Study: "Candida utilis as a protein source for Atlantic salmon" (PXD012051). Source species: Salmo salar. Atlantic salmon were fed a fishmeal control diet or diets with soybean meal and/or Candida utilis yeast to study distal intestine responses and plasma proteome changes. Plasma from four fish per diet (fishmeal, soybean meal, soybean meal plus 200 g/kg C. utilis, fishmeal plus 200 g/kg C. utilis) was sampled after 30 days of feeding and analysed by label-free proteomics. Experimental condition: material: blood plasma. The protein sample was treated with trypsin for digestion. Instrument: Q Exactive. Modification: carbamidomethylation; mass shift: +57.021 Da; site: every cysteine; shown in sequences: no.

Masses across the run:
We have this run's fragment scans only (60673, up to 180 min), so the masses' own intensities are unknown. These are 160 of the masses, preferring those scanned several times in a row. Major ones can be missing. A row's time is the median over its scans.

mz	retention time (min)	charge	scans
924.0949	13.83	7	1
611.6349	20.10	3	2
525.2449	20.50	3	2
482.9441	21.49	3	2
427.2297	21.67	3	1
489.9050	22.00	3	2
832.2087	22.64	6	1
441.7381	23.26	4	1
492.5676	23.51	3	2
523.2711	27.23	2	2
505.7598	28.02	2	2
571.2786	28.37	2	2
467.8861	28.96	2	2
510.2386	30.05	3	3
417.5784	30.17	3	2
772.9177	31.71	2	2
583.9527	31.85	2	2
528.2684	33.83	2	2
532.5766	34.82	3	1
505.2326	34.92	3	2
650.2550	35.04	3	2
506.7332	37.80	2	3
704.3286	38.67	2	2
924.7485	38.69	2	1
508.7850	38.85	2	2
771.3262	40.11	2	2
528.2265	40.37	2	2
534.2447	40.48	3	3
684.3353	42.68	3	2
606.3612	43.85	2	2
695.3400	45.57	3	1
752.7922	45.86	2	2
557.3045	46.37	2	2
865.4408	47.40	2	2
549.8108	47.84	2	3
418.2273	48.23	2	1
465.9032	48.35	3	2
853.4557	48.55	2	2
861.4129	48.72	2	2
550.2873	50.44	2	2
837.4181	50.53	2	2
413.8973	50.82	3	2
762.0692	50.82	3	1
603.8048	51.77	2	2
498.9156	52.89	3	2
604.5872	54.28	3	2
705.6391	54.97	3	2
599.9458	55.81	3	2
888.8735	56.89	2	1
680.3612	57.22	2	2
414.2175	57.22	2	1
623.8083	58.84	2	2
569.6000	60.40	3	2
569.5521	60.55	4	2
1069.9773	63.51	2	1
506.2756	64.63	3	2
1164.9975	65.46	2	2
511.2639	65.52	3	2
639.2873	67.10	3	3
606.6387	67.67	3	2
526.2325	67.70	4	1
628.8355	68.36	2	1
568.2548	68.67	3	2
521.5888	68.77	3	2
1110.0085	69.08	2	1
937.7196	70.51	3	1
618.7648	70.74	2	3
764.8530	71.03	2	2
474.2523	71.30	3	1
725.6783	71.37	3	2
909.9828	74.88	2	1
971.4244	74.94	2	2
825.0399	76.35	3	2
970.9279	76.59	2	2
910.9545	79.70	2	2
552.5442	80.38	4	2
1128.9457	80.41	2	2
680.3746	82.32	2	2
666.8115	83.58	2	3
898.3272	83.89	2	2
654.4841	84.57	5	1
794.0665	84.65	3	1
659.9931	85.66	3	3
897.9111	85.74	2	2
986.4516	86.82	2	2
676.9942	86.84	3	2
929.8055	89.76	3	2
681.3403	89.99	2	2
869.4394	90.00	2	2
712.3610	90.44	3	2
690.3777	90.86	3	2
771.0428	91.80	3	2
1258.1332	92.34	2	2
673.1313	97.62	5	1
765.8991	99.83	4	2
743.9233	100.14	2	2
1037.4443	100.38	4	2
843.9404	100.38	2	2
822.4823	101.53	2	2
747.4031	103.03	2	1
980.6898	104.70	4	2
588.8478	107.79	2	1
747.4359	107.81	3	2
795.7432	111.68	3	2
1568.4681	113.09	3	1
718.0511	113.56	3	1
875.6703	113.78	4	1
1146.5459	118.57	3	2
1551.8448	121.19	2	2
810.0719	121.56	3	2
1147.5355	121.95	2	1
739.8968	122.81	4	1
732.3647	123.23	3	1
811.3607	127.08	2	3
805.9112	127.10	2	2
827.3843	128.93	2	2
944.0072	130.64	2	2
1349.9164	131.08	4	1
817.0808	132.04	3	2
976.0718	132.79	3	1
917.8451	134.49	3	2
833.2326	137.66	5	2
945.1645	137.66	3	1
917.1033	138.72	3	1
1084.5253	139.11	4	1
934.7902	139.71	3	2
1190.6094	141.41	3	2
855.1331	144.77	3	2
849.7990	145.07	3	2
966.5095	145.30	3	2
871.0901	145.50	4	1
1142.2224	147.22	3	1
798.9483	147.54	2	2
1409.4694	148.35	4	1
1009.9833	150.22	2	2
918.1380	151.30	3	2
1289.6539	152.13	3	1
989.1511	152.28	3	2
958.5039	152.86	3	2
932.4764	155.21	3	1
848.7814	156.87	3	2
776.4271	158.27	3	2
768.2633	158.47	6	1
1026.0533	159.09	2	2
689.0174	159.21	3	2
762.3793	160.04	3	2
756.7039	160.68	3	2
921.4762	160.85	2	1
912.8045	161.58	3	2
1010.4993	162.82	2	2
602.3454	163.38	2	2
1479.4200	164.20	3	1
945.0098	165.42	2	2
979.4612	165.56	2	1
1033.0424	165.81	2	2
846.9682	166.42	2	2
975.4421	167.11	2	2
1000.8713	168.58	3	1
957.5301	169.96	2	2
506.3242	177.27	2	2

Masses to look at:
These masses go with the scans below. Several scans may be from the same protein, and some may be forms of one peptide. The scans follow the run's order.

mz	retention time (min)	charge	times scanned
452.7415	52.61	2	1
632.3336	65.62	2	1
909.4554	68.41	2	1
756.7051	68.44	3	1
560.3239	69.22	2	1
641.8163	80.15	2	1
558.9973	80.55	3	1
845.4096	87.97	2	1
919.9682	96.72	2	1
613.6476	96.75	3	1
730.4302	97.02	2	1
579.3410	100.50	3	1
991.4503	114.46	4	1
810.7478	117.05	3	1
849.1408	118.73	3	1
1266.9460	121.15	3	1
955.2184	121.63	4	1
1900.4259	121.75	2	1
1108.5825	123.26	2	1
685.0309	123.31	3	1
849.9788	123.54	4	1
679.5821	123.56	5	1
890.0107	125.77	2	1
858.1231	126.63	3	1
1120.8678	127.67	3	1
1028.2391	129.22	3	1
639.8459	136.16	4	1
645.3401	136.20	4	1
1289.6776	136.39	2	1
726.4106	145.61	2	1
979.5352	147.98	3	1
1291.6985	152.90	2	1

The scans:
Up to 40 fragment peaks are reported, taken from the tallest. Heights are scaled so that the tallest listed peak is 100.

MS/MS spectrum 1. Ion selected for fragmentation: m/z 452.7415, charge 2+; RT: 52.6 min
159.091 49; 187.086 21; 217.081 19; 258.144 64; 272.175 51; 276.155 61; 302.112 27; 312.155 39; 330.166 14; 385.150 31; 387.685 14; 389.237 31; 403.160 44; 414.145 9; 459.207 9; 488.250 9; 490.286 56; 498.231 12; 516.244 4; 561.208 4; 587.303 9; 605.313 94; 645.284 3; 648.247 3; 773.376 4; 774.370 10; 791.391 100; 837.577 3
Peptide matches: {"IWDTIEK": 0.95}
From: Complement C3 (LOC106595495, A0A1S3QRL5)
Peak identities: y_2 (276.155); y_3 (389.237); y_4 (490.286); y_5 (605.313); y_6 (791.391); b_4 (516.244); y_2-H2O (258.144); y_5-H2O (587.303); y_6-H2O (773.376); y_6-NH3 (774.370); y_6-NH3++ (387.685); b_4-H2O (498.231); a_2 (272.175); a_4 (488.250); DT internal (217.081); WD internal (302.112); DTI-H2O internal (312.155); DTI internal (330.166); WDT-H2O internal (385.150); WDT internal (403.160); DTIE internal (459.207); Imm-W (159.091)

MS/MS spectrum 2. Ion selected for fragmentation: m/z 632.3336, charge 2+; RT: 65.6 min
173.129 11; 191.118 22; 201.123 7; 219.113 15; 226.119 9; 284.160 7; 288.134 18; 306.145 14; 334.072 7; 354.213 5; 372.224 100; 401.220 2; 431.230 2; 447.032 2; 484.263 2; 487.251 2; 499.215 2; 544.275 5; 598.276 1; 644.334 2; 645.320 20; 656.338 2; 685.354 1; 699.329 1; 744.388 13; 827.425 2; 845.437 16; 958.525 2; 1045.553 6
Peptide matches: {"AFSLTVTGDPGAK": 0.99}
From: Complement C3 (LOC106595495, A0A1S3QRL5)
Peak identities: y_4 (372.224); y_5 (487.251); y_6 (544.275); y_7 (645.320); y_8 (744.388); y_9 (845.437); y_10 (958.525); y_11 (1045.553); b_2 (219.113); b_3 (306.145); y_2-NH3 (201.123); y_4-H2O (354.213); y_9-H2O (827.425); b_3-H2O (288.134); b_4-H2O (401.220); a_2 (191.118); PGA internal (226.119)

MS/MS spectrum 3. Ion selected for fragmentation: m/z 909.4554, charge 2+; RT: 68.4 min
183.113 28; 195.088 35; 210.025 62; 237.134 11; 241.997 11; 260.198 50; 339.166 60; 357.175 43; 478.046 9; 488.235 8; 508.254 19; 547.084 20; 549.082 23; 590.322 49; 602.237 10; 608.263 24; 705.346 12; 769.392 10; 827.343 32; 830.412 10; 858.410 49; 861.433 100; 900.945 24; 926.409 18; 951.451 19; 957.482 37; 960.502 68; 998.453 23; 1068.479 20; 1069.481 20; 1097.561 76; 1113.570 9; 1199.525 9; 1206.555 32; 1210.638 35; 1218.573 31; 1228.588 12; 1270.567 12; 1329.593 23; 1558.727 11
Peptide matches: {"TSTGNFLHVGVDSNELK": 0.90}
From: Complement C3 (LOC106595495, A0A1S3QRL5)
Peak identities: y_2 (260.198); y_5 (590.322); y_6 (705.346); y_8 (861.433); y_9 (960.502); y_10 (1097.561); y_11 (1210.638); b_6 (608.263); b_8 (858.410); b_9 (957.482); b_11 (1113.570); b_12 (1228.588); b_15 (1558.727); a_8 (830.412); p-NH3++ (900.945); HV internal (237.134); NEL-H2O internal (339.166); NEL internal (357.175)

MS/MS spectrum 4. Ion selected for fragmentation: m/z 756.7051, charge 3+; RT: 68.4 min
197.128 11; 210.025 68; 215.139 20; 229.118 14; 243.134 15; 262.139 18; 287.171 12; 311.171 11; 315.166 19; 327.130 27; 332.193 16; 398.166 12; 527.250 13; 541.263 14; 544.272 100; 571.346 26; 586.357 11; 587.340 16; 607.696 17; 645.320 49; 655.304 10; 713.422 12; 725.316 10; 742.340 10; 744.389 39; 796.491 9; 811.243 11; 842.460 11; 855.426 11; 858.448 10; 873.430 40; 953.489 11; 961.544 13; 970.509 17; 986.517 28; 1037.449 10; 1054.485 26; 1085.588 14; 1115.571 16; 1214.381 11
Peptide matches: {"ITNPDNSPASGVEIEVTPDNAK": 0.99}
From: Complement C3 (LOC106595495, A0A1S3QRL5)
Peak identities: y_3 (332.193); y_5 (544.272); y_6 (645.320); y_7 (744.389); y_8 (873.430); y_9 (986.517); b_2 (215.139); b_5 (541.263); b_6 (655.304); b_7 (742.340); b_11 (1054.485); y_3-NH3 (315.166); y_5-NH3 (527.250); y_8-H2O (855.426); b_2-H2O (197.128); b_3-H2O (311.171); b_7-NH3 (725.316); b_11-NH3 (1037.449); VE internal (229.118); EI internal (243.134); NPD internal (327.130); PDNA internal (398.166)

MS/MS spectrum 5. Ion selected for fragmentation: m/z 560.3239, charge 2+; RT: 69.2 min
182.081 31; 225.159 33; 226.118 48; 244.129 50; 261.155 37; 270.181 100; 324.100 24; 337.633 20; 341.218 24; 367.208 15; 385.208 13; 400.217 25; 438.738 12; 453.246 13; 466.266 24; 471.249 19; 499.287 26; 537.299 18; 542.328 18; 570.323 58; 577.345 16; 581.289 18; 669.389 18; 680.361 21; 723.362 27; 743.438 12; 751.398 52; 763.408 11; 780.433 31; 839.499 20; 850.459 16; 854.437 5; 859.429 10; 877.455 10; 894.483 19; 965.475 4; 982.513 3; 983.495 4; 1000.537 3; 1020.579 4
Peptide matches: {"VGLVAVDKGVY": 0.99}
From: Complement C3 (LOC106595495, A0A1S3QRL5)
Peak identities: y_1 (182.081); y_4 (466.266); y_5 (581.289); y_6 (680.361); y_7 (751.398); y_8 (850.459); y_10 (1020.579); b_3 (270.181); b_9 (839.499); GLVA internal (341.218); VAVD internal (385.208); VDKG internal (400.217)

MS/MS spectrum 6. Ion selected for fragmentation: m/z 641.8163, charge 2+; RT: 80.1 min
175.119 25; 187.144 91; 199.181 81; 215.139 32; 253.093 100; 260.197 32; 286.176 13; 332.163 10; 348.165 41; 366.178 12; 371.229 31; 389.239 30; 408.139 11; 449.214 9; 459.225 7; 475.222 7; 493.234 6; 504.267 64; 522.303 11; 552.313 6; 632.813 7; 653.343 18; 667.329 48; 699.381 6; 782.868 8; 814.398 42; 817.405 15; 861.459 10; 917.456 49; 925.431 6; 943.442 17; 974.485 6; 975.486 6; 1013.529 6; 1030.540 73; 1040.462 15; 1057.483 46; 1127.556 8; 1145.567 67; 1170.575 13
Peptide matches: {"HDLTYMFLSR": 0.99}
From: Complement C3 (LOC106595495, A0A1S3QRL5)
Peak identities: y_1 (175.119); y_4 (522.303); y_5 (653.343); y_7 (917.456); y_8 (1030.540); y_9 (1145.567); b_2 (253.093); b_3 (366.178); y_9-H2O (1127.556); b_3-H2O (348.165); b_4-H2O (449.214); p-H2O++ (632.813)

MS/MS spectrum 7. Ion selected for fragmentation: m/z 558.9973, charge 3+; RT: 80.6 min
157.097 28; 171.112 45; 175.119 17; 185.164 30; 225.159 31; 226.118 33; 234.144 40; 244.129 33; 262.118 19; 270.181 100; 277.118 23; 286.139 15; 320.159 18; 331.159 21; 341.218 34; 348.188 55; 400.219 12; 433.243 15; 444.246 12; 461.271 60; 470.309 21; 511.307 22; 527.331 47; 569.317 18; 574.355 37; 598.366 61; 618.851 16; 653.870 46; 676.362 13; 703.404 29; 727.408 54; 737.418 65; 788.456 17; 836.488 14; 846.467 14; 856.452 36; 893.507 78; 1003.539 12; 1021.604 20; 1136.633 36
Relative to scan 5, the neutral mass is about 555.34 Da heavier. Shared peaks include that scan's b_3. Moved by the same mass: scan 5's y_1 to 737.418 (y_6 here), y_4 to 1021.604 (y_9 here), y_5 to 1136.633 (y_10 here).
Peptide matches: {"VGLVAVDKGVYILNSK": 0.99}
From: Complement C3 (LOC106595495, A0A1S3QRL5)
Peak identities: y_2 (234.144); y_3 (348.188); y_4 (461.271); y_5 (574.355); y_6 (737.418); y_7 (836.488); y_8 (893.507); y_9 (1021.604); y_9++ (511.307); y_10 (1136.633); y_12++ (653.870); y_13++ (703.404); y_15++ (788.456); b_2 (157.097); b_3 (270.181); y_3-NH3 (331.159); y_4-NH3 (444.246); GL internal (171.112); DK internal (244.129); AVD internal (286.139); GVY internal (320.159); ILN internal (341.218); VDKG internal (400.219); GVYI internal (433.243)

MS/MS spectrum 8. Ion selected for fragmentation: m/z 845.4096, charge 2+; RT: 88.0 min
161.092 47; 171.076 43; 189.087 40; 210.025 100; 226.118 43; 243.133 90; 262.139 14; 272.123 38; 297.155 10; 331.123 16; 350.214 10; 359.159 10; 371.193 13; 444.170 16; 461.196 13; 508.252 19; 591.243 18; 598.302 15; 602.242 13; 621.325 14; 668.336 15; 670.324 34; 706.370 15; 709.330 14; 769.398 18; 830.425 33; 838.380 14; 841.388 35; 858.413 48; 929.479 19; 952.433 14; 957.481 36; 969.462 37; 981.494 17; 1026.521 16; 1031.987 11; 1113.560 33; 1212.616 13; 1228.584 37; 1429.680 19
Relative to scan 3, the neutral mass is about 128.09 Da lighter. The peaks in common include that scan's b_8, b_9, b_11 and b_12. Moved by the same mass: scan 3's y_10 to 969.462 (y_9 here).
Peptide matches: {"TSTGNFLHVGVDSNEL": 0.99}
From: Complement C3 (LOC106595495, A0A1S3QRL5)
Peak identities: y_9 (969.462); b_2 (189.087); b_5 (461.196); b_8 (858.413); b_9 (957.481); b_11 (1113.560); b_12 (1228.584); b_14 (1429.680); y_2-H2O (243.133); y_9-NH3 (952.433); b_2-H2O (171.076); b_3-H2O (272.123); b_5-NH3 (444.170); b_6-NH3 (591.243); b_8-NH3 (841.388); a_2 (161.092); a_3 (262.139); a_9 (929.479); SNE internal (331.123); VGVD internal (371.193)

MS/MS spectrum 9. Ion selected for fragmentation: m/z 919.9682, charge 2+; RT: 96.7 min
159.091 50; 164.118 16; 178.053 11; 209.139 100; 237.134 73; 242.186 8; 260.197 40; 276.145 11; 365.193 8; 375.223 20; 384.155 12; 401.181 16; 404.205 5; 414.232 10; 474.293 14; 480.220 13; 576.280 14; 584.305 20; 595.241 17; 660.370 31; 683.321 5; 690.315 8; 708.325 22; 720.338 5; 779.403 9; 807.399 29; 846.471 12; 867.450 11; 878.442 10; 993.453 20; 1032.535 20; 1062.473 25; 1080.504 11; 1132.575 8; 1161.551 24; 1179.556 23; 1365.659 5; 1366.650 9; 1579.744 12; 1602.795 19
Peptide matches: {"HVGADDLVADSVWVDIK": 0.99}
From: Complement C3 (LOC106595495, A0A1S3QRL5)
Peak identities: y_2 (260.197); y_3 (375.223); y_4 (474.293); y_5 (660.370); y_7 (846.471); y_9 (1032.535); y_15 (1602.795); b_2 (237.134); b_4 (365.193); b_5 (480.220); b_6 (595.241); b_7 (708.325); b_8 (807.399); b_8++ (404.205); b_9 (878.442); b_10 (993.453); b_11 (1080.504); b_12 (1179.556); b_13 (1365.659); b_13++ (683.321); b_15 (1579.744); y_2-H2O (242.186); b_3-H2O (276.145); b_7-H2O (690.315); b_11-H2O (1062.473); b_12-H2O (1161.551); a_2 (209.139); a_8 (779.403); WVD internal (401.181); Imm-W (159.091)

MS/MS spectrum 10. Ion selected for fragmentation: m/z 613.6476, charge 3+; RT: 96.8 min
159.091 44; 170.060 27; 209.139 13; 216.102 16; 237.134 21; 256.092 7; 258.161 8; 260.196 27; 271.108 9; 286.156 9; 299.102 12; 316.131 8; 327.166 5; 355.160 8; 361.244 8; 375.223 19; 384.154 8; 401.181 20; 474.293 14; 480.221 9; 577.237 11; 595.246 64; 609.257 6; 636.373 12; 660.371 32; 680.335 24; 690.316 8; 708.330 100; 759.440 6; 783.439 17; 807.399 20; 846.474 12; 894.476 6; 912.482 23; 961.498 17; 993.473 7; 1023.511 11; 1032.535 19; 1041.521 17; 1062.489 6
Same neutral mass as scan 9, at another charge and at about the same time. Shared peaks include that scan's b_7, b_8, y_2, y_3, y_4, y_5, y_7 and y_9.
Peptide matches: {"HVGADDLVADSVWVDIK": 0.99}
From: Complement C3 (LOC106595495, A0A1S3QRL5)
Peak identities: y_2 (260.196); y_3 (375.223); y_4 (474.293); y_5 (660.371); y_6 (759.440); y_7 (846.474); y_8 (961.498); y_9 (1032.535); b_2 (237.134); b_5 (480.221); b_6 (595.246); b_7 (708.330); b_8 (807.399); b_6-H2O (577.237); b_7-H2O (690.316); b_11-H2O (1062.489); a_2 (209.139); a_7 (680.335); VW-CO internal (258.161); VW internal (286.156); WVD internal (401.181); Imm-W (159.091)

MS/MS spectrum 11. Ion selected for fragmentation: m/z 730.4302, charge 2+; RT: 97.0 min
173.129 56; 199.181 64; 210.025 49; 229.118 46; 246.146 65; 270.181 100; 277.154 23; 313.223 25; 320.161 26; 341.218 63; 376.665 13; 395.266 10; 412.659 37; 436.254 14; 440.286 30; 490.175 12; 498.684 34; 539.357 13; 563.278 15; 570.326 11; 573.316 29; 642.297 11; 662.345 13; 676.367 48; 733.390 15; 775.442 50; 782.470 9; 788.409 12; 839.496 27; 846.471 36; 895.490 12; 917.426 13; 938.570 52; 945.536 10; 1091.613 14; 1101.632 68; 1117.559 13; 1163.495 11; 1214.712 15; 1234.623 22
Relative to scan 5, this peptide measures about 340.21 Da heavier. Recurring here: that scan's b_3 and b_9. Moved by the same mass: scan 5's y_7 to 1091.613 (y_10 here).
Peptide matches: {"VGLVAVDKGVYILN": 0.99}
From: Complement C3 (LOC106595495, A0A1S3QRL5)
Peak identities: y_2 (246.146); y_10 (1091.613); b_3 (270.181); b_5 (440.286); b_6 (539.357); b_8 (782.470); b_9 (839.496); b_10 (938.570); b_11 (1101.632); b_12 (1214.712); y_2-NH3 (229.118); y_3-H2O (341.218); GVY internal (320.161)

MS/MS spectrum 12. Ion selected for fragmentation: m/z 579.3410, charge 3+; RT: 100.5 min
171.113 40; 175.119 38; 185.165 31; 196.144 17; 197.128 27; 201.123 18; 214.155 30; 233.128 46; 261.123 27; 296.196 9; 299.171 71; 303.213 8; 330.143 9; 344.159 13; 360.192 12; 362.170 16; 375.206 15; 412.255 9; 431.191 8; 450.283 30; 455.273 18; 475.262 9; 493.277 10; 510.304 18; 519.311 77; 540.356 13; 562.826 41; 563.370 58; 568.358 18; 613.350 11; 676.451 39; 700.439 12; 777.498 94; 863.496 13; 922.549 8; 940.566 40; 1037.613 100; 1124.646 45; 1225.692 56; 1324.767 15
Peptide matches: {"GIQIVTSPYTILFKR": 0.99}
From: Complement C3 (LOC106595495, A0A1S3QRL5)
Peak identities: y_1 (175.119); y_2 (303.213); y_3 (450.283); y_4 (563.370); y_5 (676.451); y_6 (777.498); y_7 (940.566); y_8 (1037.613); y_8++ (519.311); y_9 (1124.646); y_9++ (562.826); y_10 (1225.692); y_10++ (613.350); y_11 (1324.767); b_2 (171.113); b_3 (299.171); b_4 (412.255); y_7-H2O (922.549); y_8-H2O++ (510.304); VT internal (201.123); PY-CO internal (233.128); PY internal (261.123); PYT-H2O internal (344.159); PYT internal (362.170)

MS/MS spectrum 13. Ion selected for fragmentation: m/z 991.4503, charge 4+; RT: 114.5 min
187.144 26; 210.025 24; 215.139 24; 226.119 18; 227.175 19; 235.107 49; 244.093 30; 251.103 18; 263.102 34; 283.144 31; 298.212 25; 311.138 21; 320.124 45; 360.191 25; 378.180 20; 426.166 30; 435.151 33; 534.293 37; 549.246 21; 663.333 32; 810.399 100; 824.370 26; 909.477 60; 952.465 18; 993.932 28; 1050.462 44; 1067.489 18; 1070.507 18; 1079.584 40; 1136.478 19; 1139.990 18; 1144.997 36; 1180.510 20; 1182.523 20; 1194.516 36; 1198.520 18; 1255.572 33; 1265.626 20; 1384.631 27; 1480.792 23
Peptide matches: no confident match

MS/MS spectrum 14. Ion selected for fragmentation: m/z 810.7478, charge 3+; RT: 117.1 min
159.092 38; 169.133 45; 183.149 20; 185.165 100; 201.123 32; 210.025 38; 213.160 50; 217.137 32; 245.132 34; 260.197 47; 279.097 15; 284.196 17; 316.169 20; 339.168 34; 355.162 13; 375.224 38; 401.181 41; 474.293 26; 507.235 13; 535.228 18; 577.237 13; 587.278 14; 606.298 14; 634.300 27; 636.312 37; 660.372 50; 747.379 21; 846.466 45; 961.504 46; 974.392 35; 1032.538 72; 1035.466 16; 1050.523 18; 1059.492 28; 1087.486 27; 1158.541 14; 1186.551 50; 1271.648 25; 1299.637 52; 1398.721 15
Peptide matches: {"IVAYYHVGAD[-18.0106]DLVADSVWVDIK": 0.45, "IVAYYHVGADD[-18.0106]LVADSVWVDIK": 0.45}
The peaks do not settle the modification site.
From: Complement C3 (LOC106595495, A0A1S3QRL5)
Peak identities (best match): y_2 (260.197); y_3 (375.224); y_4 (474.293); y_5 (660.372); y_8 (961.504); y_9 (1032.538); b_2 (213.160); b_3 (284.196); b_6 (747.379); b_11 (1186.551); b_12 (1299.637); a_2 (185.165); a_12 (1271.648); WVD internal (401.181); AYYH internal (535.228); Imm-W (159.092)

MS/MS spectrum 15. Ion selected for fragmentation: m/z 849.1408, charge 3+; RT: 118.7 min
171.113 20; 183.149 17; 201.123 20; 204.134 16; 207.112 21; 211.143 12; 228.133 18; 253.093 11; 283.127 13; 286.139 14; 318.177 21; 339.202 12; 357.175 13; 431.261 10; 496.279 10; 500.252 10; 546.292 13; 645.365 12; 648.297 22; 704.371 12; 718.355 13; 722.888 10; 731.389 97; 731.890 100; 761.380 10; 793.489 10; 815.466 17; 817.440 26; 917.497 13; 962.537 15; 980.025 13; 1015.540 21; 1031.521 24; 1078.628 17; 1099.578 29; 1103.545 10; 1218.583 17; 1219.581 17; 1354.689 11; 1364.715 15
Peptide matches: {"IGDPIKINLNLGPTPIQIHDLTY": 0.90}
From: Complement C3 (LOC106595495, A0A1S3QRL5)
Peak identities: y_2 (283.127); y_5 (648.297); y_6 (761.380); y_9 (1099.578); y_12 (1354.689); b_2 (171.113); b_3 (286.139); b_5 (496.279); b_10 (1078.628)

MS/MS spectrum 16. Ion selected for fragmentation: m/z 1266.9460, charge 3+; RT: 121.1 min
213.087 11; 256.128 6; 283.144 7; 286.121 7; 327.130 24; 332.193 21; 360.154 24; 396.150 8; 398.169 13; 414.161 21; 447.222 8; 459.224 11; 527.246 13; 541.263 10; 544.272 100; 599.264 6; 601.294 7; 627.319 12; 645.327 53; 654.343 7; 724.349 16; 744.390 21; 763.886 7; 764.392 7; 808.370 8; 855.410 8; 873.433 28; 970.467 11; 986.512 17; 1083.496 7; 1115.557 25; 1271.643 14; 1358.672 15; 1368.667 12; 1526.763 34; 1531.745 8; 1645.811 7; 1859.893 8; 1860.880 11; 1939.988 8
Compared with scan 4, this peptide measures about 1530.72 Da heavier. The peaks in common include scan 4's y_3, y_5, y_6, y_7, y_8 and y_9.
Peptide matches: {"YFKPGMPFDVSVYITNPDNSPASGVEIEVTPDNAK": 0.90}
From: Complement C3 (LOC106595495, A0A1S3QRL5)
Peak identities: y_3 (332.193); y_4 (447.222); y_5 (544.272); y_6 (645.327); y_7 (744.390); y_8 (873.433); y_9 (986.512); y_10 (1115.557); y_12 (1271.643); y_13 (1358.672); y_15 (1526.763); y_15++ (763.886); y_19++ (970.467); b_6 (724.349); b_9 (1083.496); b_12 (1368.667); b_13 (1531.745); b_16 (1859.893); y_5-NH3 (527.246); y_6-H2O (627.319); y_8-H2O (855.410); a_2 (283.144); PD internal (213.087); SPA internal (256.128); PGM internal (286.121); NPD internal (327.130); PFD internal (360.154); PDNA internal (398.169); PDNS internal (414.161); PFDV internal (459.224); PASGVE internal (541.263); y_15++ isotope (764.392)

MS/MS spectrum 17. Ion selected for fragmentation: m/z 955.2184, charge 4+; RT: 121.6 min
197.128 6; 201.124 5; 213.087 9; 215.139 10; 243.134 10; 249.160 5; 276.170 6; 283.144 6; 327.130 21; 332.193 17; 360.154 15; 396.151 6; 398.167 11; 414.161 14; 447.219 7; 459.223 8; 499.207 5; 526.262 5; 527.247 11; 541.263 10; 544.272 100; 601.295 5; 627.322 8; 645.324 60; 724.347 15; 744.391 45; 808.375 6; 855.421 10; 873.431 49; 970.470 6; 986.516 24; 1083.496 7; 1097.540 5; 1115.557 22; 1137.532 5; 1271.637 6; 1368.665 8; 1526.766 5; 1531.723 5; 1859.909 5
Peptide matches: {"YFKPGMPFDVSVYITNP[+15.9949]DNSPASGVEIEVTPDNAK as its M+3 isotope": 0.75, "YFKPGMPFDVSVYITNPDNSP[+15.9949]ASGVEIEVTPDNAK as its M+3 isotope": 0.10}
The peaks do not settle the modification site.
From: Complement C3 (LOC106595495, A0A1S3QRL5)
Peak identities (best match): y_3 (332.193); y_4 (447.219); y_5 (544.272); y_6 (645.324); y_7 (744.391); y_8 (873.431); y_9 (986.516); y_10 (1115.557); y_12 (1271.637); y_15 (1526.766); b_6 (724.347); b_9 (1083.496); b_12 (1368.665); b_13 (1531.723); b_16 (1859.909); y_2-NH3 (201.124); y_5-H2O (526.262); y_5-NH3 (527.247); y_8-H2O (855.421); y_10-H2O (1097.540); a_2 (283.144); IT-H2O internal (197.128); PD internal (213.087); IT internal (215.139); EI internal (243.134); FK internal (276.170); PDN internal (327.130); PFD internal (360.154); PDNA internal (398.167); DNSP internal (414.161); PFDV internal (459.223); PASGVE internal (541.263)

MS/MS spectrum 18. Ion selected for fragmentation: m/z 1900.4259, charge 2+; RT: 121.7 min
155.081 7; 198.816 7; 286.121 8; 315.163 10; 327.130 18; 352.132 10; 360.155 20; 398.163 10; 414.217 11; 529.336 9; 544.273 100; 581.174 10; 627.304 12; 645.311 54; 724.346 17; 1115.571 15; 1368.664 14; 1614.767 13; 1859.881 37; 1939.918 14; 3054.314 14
Peptide matches: {"YFKPGMPFDVSVYITNPDNSPASGVEIEVTPDNAK as its M+1 isotope": 0.60}
From: Complement C3 (LOC106595495, A0A1S3QRL5), if the peptide is right
Peak identities: y_5 (544.273); y_6 (645.311); y_10 (1115.571); y_19 (1939.918); b_6 (724.346); b_12 (1368.664); b_16 (1859.881); y_3-NH3 (315.163); y_6-H2O (627.304); PG internal (155.081); PGM internal (286.121); NPD internal (327.130); PFD internal (360.155); PDNA internal (398.163); KPGM internal (414.217)

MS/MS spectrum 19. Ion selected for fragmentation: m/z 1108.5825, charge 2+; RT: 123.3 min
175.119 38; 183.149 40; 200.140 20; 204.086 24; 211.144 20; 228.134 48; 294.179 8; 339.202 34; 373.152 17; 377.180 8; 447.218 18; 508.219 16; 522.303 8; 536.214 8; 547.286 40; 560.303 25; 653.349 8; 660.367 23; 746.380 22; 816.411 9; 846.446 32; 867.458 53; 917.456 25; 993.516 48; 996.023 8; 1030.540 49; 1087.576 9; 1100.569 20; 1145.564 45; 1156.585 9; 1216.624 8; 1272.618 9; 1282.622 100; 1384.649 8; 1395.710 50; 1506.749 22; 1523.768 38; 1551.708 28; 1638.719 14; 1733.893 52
Against scan 6, the neutral mass is about 933.53 Da heavier. Shared peaks include scan 6's y_1, y_4, y_5, y_7, y_8 and y_9.
Peptide matches: {"NLGPTPIQIHDLTYMFLSR": 0.99}
From: Complement C3 (LOC106595495, A0A1S3QRL5)
Peak identities: y_1 (175.119); y_4 (522.303); y_5 (653.349); y_6 (816.411); y_7 (917.456); y_8 (1030.540); y_9 (1145.564); y_10 (1282.622); y_11 (1395.710); y_12 (1523.768); y_14 (1733.893); y_14++ (867.458); b_2 (228.134); y_12-NH3 (1506.749); a_2 (200.140); PI-CO internal (183.149); PI internal (211.144); PIQ internal (339.202)

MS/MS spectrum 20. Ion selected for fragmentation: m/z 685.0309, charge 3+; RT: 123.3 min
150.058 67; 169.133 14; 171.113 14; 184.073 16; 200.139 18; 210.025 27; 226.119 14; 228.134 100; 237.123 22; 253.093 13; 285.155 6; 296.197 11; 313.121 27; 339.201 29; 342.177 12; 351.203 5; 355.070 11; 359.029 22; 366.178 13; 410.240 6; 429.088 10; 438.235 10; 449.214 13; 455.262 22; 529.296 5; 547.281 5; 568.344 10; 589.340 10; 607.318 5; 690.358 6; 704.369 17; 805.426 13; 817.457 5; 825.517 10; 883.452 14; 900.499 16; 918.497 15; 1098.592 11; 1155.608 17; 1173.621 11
Peptide matches: {"INLNLGPTPIQIHDLTYM": 0.90}
From: Complement C3 (LOC106595495, A0A1S3QRL5)
Peak identities: y_1 (150.058); y_2 (313.121); b_2 (228.134); b_4 (455.262); b_5 (568.344); b_4-NH3 (438.235); a_2 (200.139); NLG internal (285.155); PIQ internal (339.201); NLN internal (342.177); IHD internal (366.178); PIQIHD internal (704.369)

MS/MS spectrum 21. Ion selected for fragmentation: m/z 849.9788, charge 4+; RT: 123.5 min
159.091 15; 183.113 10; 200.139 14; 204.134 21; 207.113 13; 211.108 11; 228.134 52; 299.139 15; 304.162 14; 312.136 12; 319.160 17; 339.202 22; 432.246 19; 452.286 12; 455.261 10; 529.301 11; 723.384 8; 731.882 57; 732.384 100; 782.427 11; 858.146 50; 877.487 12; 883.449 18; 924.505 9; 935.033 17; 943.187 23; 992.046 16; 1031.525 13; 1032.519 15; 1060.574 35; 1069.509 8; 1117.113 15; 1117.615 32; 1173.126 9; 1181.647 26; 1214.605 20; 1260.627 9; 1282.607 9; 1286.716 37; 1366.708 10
Peptide matches: {"INLNLGPTPIQIHDLTYMFLSRGQLVKVGR as its M+3 isotope": 0.55, "INLNLGPTPIQ[+0.9840]IHDLTYMFLSRGQLVKVGR as its M+2 isotope": 0.05}
Deamidation and a 13C precursor both add about 1 Da.
From: Complement C3 (LOC106595495, A0A1S3QRL5), if the peptide is right
Peak identities (best match): y_17++ (992.046); y_18++ (1060.574); y_19++ (1117.113); b_2 (228.134); b_4 (455.261); b_2-NH3 (211.108); a_2 (200.139); y_19++ isotope (1117.615)

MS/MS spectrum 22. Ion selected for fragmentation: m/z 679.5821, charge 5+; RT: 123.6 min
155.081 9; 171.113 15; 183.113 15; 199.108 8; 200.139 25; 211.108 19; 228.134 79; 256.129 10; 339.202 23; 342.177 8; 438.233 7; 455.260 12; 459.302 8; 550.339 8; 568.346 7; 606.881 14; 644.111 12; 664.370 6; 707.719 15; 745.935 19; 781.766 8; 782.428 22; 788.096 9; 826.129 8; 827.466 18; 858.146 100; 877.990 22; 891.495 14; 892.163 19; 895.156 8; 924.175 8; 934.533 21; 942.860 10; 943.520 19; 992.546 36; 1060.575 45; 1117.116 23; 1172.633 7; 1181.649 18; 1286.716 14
Compared with scan 20, the neutral mass is about 1340.80 Da heavier. Shared peaks include scan 20's b_2, b_4 and b_5.
Peptide matches: {"INLNLGPTPIQIHDLTYMFLSRGQLVKVGR": 0.90}
From: Complement C3 (LOC106595495, A0A1S3QRL5)
Peak identities: y_4 (459.302); y_10++ (550.339); y_11++ (606.881); y_13++ (745.935); y_14++ (827.466); y_15++ (877.990); y_16++ (934.533); y_18++ (1060.575); y_19++ (1117.116); y_23+++ (891.495); y_25+++ (942.860); b_2 (228.134); b_4 (455.260); b_5 (568.346); y_20-NH3++ (1172.633); b_2-NH3 (211.108); b_4-NH3 (438.233); b_17-H2O++ (943.520); a_2 (200.139); GP internal (155.081); LG internal (171.113); PT internal (199.108); GPT internal (256.129); PIQ internal (339.202); NLN internal (342.177)

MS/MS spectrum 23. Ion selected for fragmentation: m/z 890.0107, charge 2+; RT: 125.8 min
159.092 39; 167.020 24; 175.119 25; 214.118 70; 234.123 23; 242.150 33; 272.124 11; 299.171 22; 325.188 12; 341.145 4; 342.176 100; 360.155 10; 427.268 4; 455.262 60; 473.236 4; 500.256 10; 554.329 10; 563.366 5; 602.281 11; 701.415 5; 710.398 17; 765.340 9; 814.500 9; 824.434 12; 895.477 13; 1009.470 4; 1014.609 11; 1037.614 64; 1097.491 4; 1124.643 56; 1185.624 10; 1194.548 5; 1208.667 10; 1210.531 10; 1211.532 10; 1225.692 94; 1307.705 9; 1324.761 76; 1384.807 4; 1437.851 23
Against scan 12, this peptide measures about 43.01 Da heavier. The peaks in common include that scan's y_1, y_4, y_8, y_9, y_10 and y_11. Shifted by that mass: that scan's b_2 to 214.118, b_3 to 342.176, b_4 to 455.262.
Peptide matches: {"[+43.0058]-GIQIVTSPYTILFKR": 0.85}
From: Complement C3 (LOC106595495, A0A1S3QRL5)
Peak identities: y_1 (175.119); y_4 (563.366); y_8 (1037.614); y_9 (1124.643); y_10 (1225.692); y_11 (1324.761); y_12 (1437.851); b_2 (214.118); b_3 (342.176); b_4 (455.262); b_5 (554.329); y_10-NH3 (1208.667); a_4 (427.268); IQ internal (242.150)

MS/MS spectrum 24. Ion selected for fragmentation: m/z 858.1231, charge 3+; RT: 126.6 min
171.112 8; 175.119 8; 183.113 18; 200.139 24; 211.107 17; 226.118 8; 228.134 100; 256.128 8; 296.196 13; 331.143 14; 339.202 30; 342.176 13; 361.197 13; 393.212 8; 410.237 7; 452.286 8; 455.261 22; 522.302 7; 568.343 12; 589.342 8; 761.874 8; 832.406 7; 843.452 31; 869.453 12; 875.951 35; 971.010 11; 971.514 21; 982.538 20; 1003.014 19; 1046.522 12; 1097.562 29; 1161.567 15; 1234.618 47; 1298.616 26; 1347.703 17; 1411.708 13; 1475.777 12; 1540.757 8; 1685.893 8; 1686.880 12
Against scan 20, this peptide measures about 519.28 Da heavier. The peaks in common include scan 20's b_2, b_4 and b_5. Moved by the same mass: scan 20's y_2 to 832.406 (y_6 here).
Peptide matches: {"INLNLGPTPIQIHDLTYM[+15.9949]FLSR": 0.90}
From: Complement C3 (LOC106595495, A0A1S3QRL5)
Peak identities: y_1 (175.119); y_4 (522.302); y_6 (832.406); y_8 (1046.522); y_9 (1161.567); y_10 (1298.616); y_11 (1411.708); y_17++ (1003.014); b_2 (228.134); b_4 (455.261); b_5 (568.343); y_7-CH4SO (869.453); y_8-CH4SO (982.538); y_9-CH4SO (1097.562); y_10-CH4SO (1234.618); y_11-CH4SO (1347.703); y_12-NH3++ (761.874); y_14-CH4SO (1685.893); y_17-CH4SO++ (971.010); b_2-NH3 (211.107); a_2 (200.139); LG internal (171.112); GPT internal (256.128); PIQ internal (339.202); NLN internal (342.176); PIQI internal (452.286); PIQIH internal (589.342); y_17-CH4SO++ isotope (971.514)

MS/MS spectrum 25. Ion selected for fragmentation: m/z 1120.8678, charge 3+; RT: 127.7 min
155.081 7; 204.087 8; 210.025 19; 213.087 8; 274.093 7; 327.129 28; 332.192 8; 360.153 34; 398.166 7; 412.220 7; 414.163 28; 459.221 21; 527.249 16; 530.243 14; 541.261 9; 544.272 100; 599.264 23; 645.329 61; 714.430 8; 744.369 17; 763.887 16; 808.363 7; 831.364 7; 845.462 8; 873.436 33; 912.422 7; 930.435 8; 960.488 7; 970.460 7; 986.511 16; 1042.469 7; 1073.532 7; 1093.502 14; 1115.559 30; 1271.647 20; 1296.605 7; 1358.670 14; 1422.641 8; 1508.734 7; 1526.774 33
Relative to scan 16, this peptide measures about 438.23 Da lighter. Shared peaks include that scan's y_8, y_9, y_10, y_12, y_13, y_15, y_15++ and y_19++. Shifted by that mass: scan 16's b_12 to 930.435 (b_9 here), b_13 to 1093.502 (b_10 here).
Peptide matches: {"PGMPFDVSVYITNPDNSPASGVEIEVTPDNAK": 0.90}
From: Complement C3 (LOC106595495, A0A1S3QRL5)
Peak identities: y_3 (332.192); y_5 (544.272); y_6 (645.329); y_8 (873.436); y_9 (986.511); y_10 (1115.559); y_12 (1271.647); y_13 (1358.670); y_15 (1526.774); y_15++ (763.887); y_19++ (970.460); b_2 (155.081); b_5 (530.243); b_8 (831.364); b_9 (930.435); b_10 (1093.502); y_5-NH3 (527.249); b_9-H2O (912.422); PD internal (213.087); NPD internal (327.129); PFD internal (360.153); PDNA internal (398.166); PASGV internal (412.220); PDNS internal (414.163); PFDV internal (459.221); PASGVE internal (541.261)

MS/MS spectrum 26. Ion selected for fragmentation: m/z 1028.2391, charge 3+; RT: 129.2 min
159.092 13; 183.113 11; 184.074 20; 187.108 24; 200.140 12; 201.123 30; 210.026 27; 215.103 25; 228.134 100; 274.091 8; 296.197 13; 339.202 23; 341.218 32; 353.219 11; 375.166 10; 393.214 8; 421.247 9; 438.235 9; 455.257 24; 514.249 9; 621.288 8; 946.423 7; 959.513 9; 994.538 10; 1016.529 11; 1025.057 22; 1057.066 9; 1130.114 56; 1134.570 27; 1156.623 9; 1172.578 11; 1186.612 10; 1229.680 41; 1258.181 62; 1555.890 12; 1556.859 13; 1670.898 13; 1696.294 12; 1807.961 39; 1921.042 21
Peptide matches: {"INLNLGPTPIQIHDLTYMFLSRGQLVK as its M+1 isotope": 0.90}
From: Complement C3 (LOC106595495, A0A1S3QRL5)
Peak identities: y_13 (1555.890); y_14 (1670.898); y_15 (1807.961); y_16 (1921.042); y_17++ (1025.057); y_19++ (1130.114); b_2 (228.134); b_3 (341.218); b_4 (455.257); y_17-NH3++ (1016.529); b_4-NH3 (438.235); a_2 (200.140); LS-H2O internal (183.113); LS internal (201.123); PIQ internal (339.202)

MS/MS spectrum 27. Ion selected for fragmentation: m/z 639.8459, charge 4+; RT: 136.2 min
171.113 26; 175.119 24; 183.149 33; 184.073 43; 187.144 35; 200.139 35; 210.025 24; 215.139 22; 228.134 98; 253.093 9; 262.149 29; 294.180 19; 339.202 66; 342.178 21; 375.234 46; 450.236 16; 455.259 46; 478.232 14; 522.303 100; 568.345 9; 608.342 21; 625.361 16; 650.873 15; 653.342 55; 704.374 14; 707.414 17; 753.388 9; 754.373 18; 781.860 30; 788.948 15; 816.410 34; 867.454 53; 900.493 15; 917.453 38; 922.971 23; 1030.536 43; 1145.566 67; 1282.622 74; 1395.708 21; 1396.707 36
Compared with scan 24, this peptide measures about 15.99 Da lighter. Recurring here: that scan's b_2, b_4, b_5, y_1 and y_4. Moved by the same mass: that scan's y_6 to 816.410, y_8 to 1030.536, y_9 to 1145.566, y_10 to 1282.622, y_11 to 1395.708.
Peptide matches: {"INLNLGPTPIQIHDLTYMFLSR": 0.99}
From: Complement C3 (LOC106595495, A0A1S3QRL5)
Peak identities: y_1 (175.119); y_2 (262.149); y_3 (375.234); y_4 (522.303); y_5 (653.342); y_6 (816.410); y_7 (917.453); y_8 (1030.536); y_9 (1145.566); y_10 (1282.622); y_11 (1395.708); y_14++ (867.454); b_2 (228.134); b_4 (455.259); b_5 (568.345); b_6 (625.361); y_12-H2O++ (753.388); b_6-NH3 (608.342); a_2 (200.139); LG internal (171.113); LT-CO internal (187.144); LT internal (215.139); HD internal (253.093); PIQ internal (339.202); NLN internal (342.178); PIQIHD internal (704.374); y_11 isotope (1396.707)

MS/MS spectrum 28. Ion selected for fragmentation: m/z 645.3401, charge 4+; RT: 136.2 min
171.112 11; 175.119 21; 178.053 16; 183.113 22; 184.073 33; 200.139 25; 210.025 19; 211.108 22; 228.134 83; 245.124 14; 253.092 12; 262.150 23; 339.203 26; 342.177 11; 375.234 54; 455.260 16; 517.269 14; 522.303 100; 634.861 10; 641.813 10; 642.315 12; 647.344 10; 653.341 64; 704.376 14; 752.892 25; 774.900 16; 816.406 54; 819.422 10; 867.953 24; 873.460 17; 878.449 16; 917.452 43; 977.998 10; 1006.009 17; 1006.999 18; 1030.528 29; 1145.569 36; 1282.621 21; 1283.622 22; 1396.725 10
Peptide matches: unassigned

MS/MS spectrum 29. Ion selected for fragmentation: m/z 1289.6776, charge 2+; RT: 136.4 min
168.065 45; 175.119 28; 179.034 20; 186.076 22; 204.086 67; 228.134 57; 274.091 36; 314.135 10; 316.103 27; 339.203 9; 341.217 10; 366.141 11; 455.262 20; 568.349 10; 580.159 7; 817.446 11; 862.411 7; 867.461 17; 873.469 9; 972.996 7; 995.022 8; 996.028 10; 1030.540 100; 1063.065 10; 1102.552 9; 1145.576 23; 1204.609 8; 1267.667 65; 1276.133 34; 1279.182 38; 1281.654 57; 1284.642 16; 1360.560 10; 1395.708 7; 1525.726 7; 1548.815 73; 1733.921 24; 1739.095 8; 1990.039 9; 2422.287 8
Peptide matches: not identified

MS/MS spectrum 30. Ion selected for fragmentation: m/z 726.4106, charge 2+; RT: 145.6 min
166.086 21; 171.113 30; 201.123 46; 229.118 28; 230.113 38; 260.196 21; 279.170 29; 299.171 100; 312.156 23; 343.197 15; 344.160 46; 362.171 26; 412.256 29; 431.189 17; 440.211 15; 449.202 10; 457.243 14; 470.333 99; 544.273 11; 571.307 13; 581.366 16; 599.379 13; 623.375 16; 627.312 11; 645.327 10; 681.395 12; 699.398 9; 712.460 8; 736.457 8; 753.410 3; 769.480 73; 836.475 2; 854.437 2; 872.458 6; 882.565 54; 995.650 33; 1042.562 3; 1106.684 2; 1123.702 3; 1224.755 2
Against scan 12, this peptide measures about 284.19 Da lighter. Shared peaks include that scan's b_2, b_3 and b_4. Shifted by that mass: scan 12's y_3 to 166.086 (y_1 here), y_4 to 279.170 (y_2 here), y_8 to 753.410 (y_6 here).
Peptide matches: {"GIQIVTSPYTILF": 0.99}
From: Complement C3 (LOC106595495, A0A1S3QRL5)
Peak identities: y_1 (166.086); y_2 (279.170); y_6 (753.410); b_2 (171.113); b_3 (299.171); b_4 (412.256); b_7 (699.398); b_7-H2O (681.395); b_10-H2O (1042.562); PYT-H2O internal (344.160); PYT internal (362.171); TSPY internal (449.202)

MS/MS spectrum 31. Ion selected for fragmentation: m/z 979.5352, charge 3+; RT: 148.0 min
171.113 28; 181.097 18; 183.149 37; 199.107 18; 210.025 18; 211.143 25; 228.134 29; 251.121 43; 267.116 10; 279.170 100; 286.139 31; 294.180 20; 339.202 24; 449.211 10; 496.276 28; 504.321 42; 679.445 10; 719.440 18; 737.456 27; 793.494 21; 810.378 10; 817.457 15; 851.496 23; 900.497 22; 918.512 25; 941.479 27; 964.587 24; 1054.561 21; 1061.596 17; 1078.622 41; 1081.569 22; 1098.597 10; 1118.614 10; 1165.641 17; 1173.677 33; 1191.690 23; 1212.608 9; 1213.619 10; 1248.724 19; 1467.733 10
Against scan 15, this peptide measures about 391.18 Da heavier. Shared peaks include that scan's b_2, b_3, b_5 and b_10.
Peptide matches: {"IGDPIKINLNLGPTPIQIHDLTYMFL": 0.90}
From: Complement C3 (LOC106595495, A0A1S3QRL5)
Peak identities: y_2 (279.170); b_2 (171.113); b_3 (286.139); b_5 (496.276); b_7 (737.456); b_8 (851.496); b_9 (964.587); b_10 (1078.622); b_12 (1248.724); b_7-H2O (719.440); b_10-NH3 (1061.596); PT-H2O internal (181.097); PI-CO internal (183.149); PT internal (199.107); PI internal (211.143); IN internal (228.134); PIQ internal (339.202); PIKINL internal (679.445)

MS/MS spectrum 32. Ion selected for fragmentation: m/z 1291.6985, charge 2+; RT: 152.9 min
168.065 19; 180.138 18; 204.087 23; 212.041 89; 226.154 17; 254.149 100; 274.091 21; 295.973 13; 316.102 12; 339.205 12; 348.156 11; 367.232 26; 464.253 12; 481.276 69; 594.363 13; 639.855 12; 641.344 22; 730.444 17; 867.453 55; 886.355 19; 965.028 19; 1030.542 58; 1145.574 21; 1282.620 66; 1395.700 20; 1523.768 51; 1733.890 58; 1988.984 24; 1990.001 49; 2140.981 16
Peptide matches: {"[+26.0157]-INLNLGPTPIQIHDLTYMFLSR": 0.40}
From: Complement C3 (LOC106595495, A0A1S3QRL5), if the peptide is right
Peak identities: y_8 (1030.542); y_9 (1145.574); y_10 (1282.620); y_11 (1395.700); y_12 (1523.768); y_14 (1733.890); y_14++ (867.453); b_2 (254.149); b_3 (367.232); b_4 (481.276); b_5 (594.363); b_4-NH3 (464.253); a_2 (226.154)

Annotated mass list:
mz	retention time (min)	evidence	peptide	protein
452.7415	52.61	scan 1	IWDTIEK	Complement C3 (A0A1S3QRL5)
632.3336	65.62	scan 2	AFSLTVTGDPGAK	Complement C3 (A0A1S3QRL5)
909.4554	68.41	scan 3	TSTGNFLHVGVDSNELK	Complement C3 (A0A1S3QRL5)
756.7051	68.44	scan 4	ITNPDNSPASGVEIEVTPDNAK	Complement C3 (A0A1S3QRL5)
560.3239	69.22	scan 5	VGLVAVDKGVY	Complement C3 (A0A1S3QRL5)
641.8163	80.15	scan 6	HDLTYMFLSR	Complement C3 (A0A1S3QRL5)
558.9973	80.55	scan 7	VGLVAVDKGVYILNSK	Complement C3 (A0A1S3QRL5)
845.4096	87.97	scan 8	TSTGNFLHVGVDSNEL	Complement C3 (A0A1S3QRL5)
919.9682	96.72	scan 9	HVGADDLVADSVWVDIK	Complement C3 (A0A1S3QRL5)
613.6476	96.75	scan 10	HVGADDLVADSVWVDIK	Complement C3 (A0A1S3QRL5)
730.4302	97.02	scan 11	VGLVAVDKGVYILN	Complement C3 (A0A1S3QRL5)
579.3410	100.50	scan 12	GIQIVTSPYTILFKR	Complement C3 (A0A1S3QRL5)
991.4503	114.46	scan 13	not assigned	-
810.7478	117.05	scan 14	IVAYYHVGAD[-18.0106]DLVADSVWVDIK (site uncertain)	Complement C3 (A0A1S3QRL5)
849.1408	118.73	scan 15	IGDPIKINLNLGPTPIQIHDLTY	Complement C3 (A0A1S3QRL5)
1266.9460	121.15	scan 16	YFKPGMPFDVSVYITNPDNSPASGVEIEVTPDNAK	Complement C3 (A0A1S3QRL5)
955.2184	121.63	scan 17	YFKPGMPFDVSVYITNP[+15.9949]DNSPASGVEIEVTPDNAK as its M+3 isotope (site uncertain)	Complement C3 (A0A1S3QRL5)
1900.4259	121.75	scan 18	YFKPGMPFDVSVYITNPDNSPASGVEIEVTPDNAK as its M+1 isotope (uncertain)	Complement C3 (A0A1S3QRL5), if the peptide is right
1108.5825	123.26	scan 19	NLGPTPIQIHDLTYMFLSR	Complement C3 (A0A1S3QRL5)
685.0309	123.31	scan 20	INLNLGPTPIQIHDLTYM	Complement C3 (A0A1S3QRL5)
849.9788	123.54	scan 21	INLNLGPTPIQIHDLTYMFLSRGQLVKVGR as its M+3 isotope (uncertain)	Complement C3 (A0A1S3QRL5), if the peptide is right
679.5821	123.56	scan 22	INLNLGPTPIQIHDLTYMFLSRGQLVKVGR	Complement C3 (A0A1S3QRL5)
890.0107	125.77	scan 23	[+43.0058]-GIQIVTSPYTILFKR	Complement C3 (A0A1S3QRL5)
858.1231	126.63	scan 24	INLNLGPTPIQIHDLTYM[+15.9949]FLSR	Complement C3 (A0A1S3QRL5)
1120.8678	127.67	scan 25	PGMPFDVSVYITNPDNSPASGVEIEVTPDNAK	Complement C3 (A0A1S3QRL5)
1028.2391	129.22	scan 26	INLNLGPTPIQIHDLTYMFLSRGQLVK as its M+1 isotope	Complement C3 (A0A1S3QRL5)
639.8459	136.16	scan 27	INLNLGPTPIQIHDLTYMFLSR	Complement C3 (A0A1S3QRL5)
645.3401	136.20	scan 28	not assigned	-
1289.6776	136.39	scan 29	not assigned	-
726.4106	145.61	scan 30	GIQIVTSPYTILF	Complement C3 (A0A1S3QRL5)
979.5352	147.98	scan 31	IGDPIKINLNLGPTPIQIHDLTYMFL	Complement C3 (A0A1S3QRL5)
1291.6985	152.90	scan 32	[+26.0157]-INLNLGPTPIQIHDLTYMFLSR (only a guess)	Complement C3 (A0A1S3QRL5), if the peptide is right

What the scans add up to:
- Scans 1, 2, 3, 4, 5, 6, 7, 8, 9, 10, 11, 12, 14, 15, 16, 17, 19, 20, 22, 23, 24, 25, 26, 27, 30 and 31: 22 peptides of Complement C3 (LOC106595495, A0A1S3QRL5). These scans cover residues 358-372, 376-410, 460-512, 537-558, 581-609 and 617-623 of its 1664 residues. Scans 18, 21 and 32 may belong here too.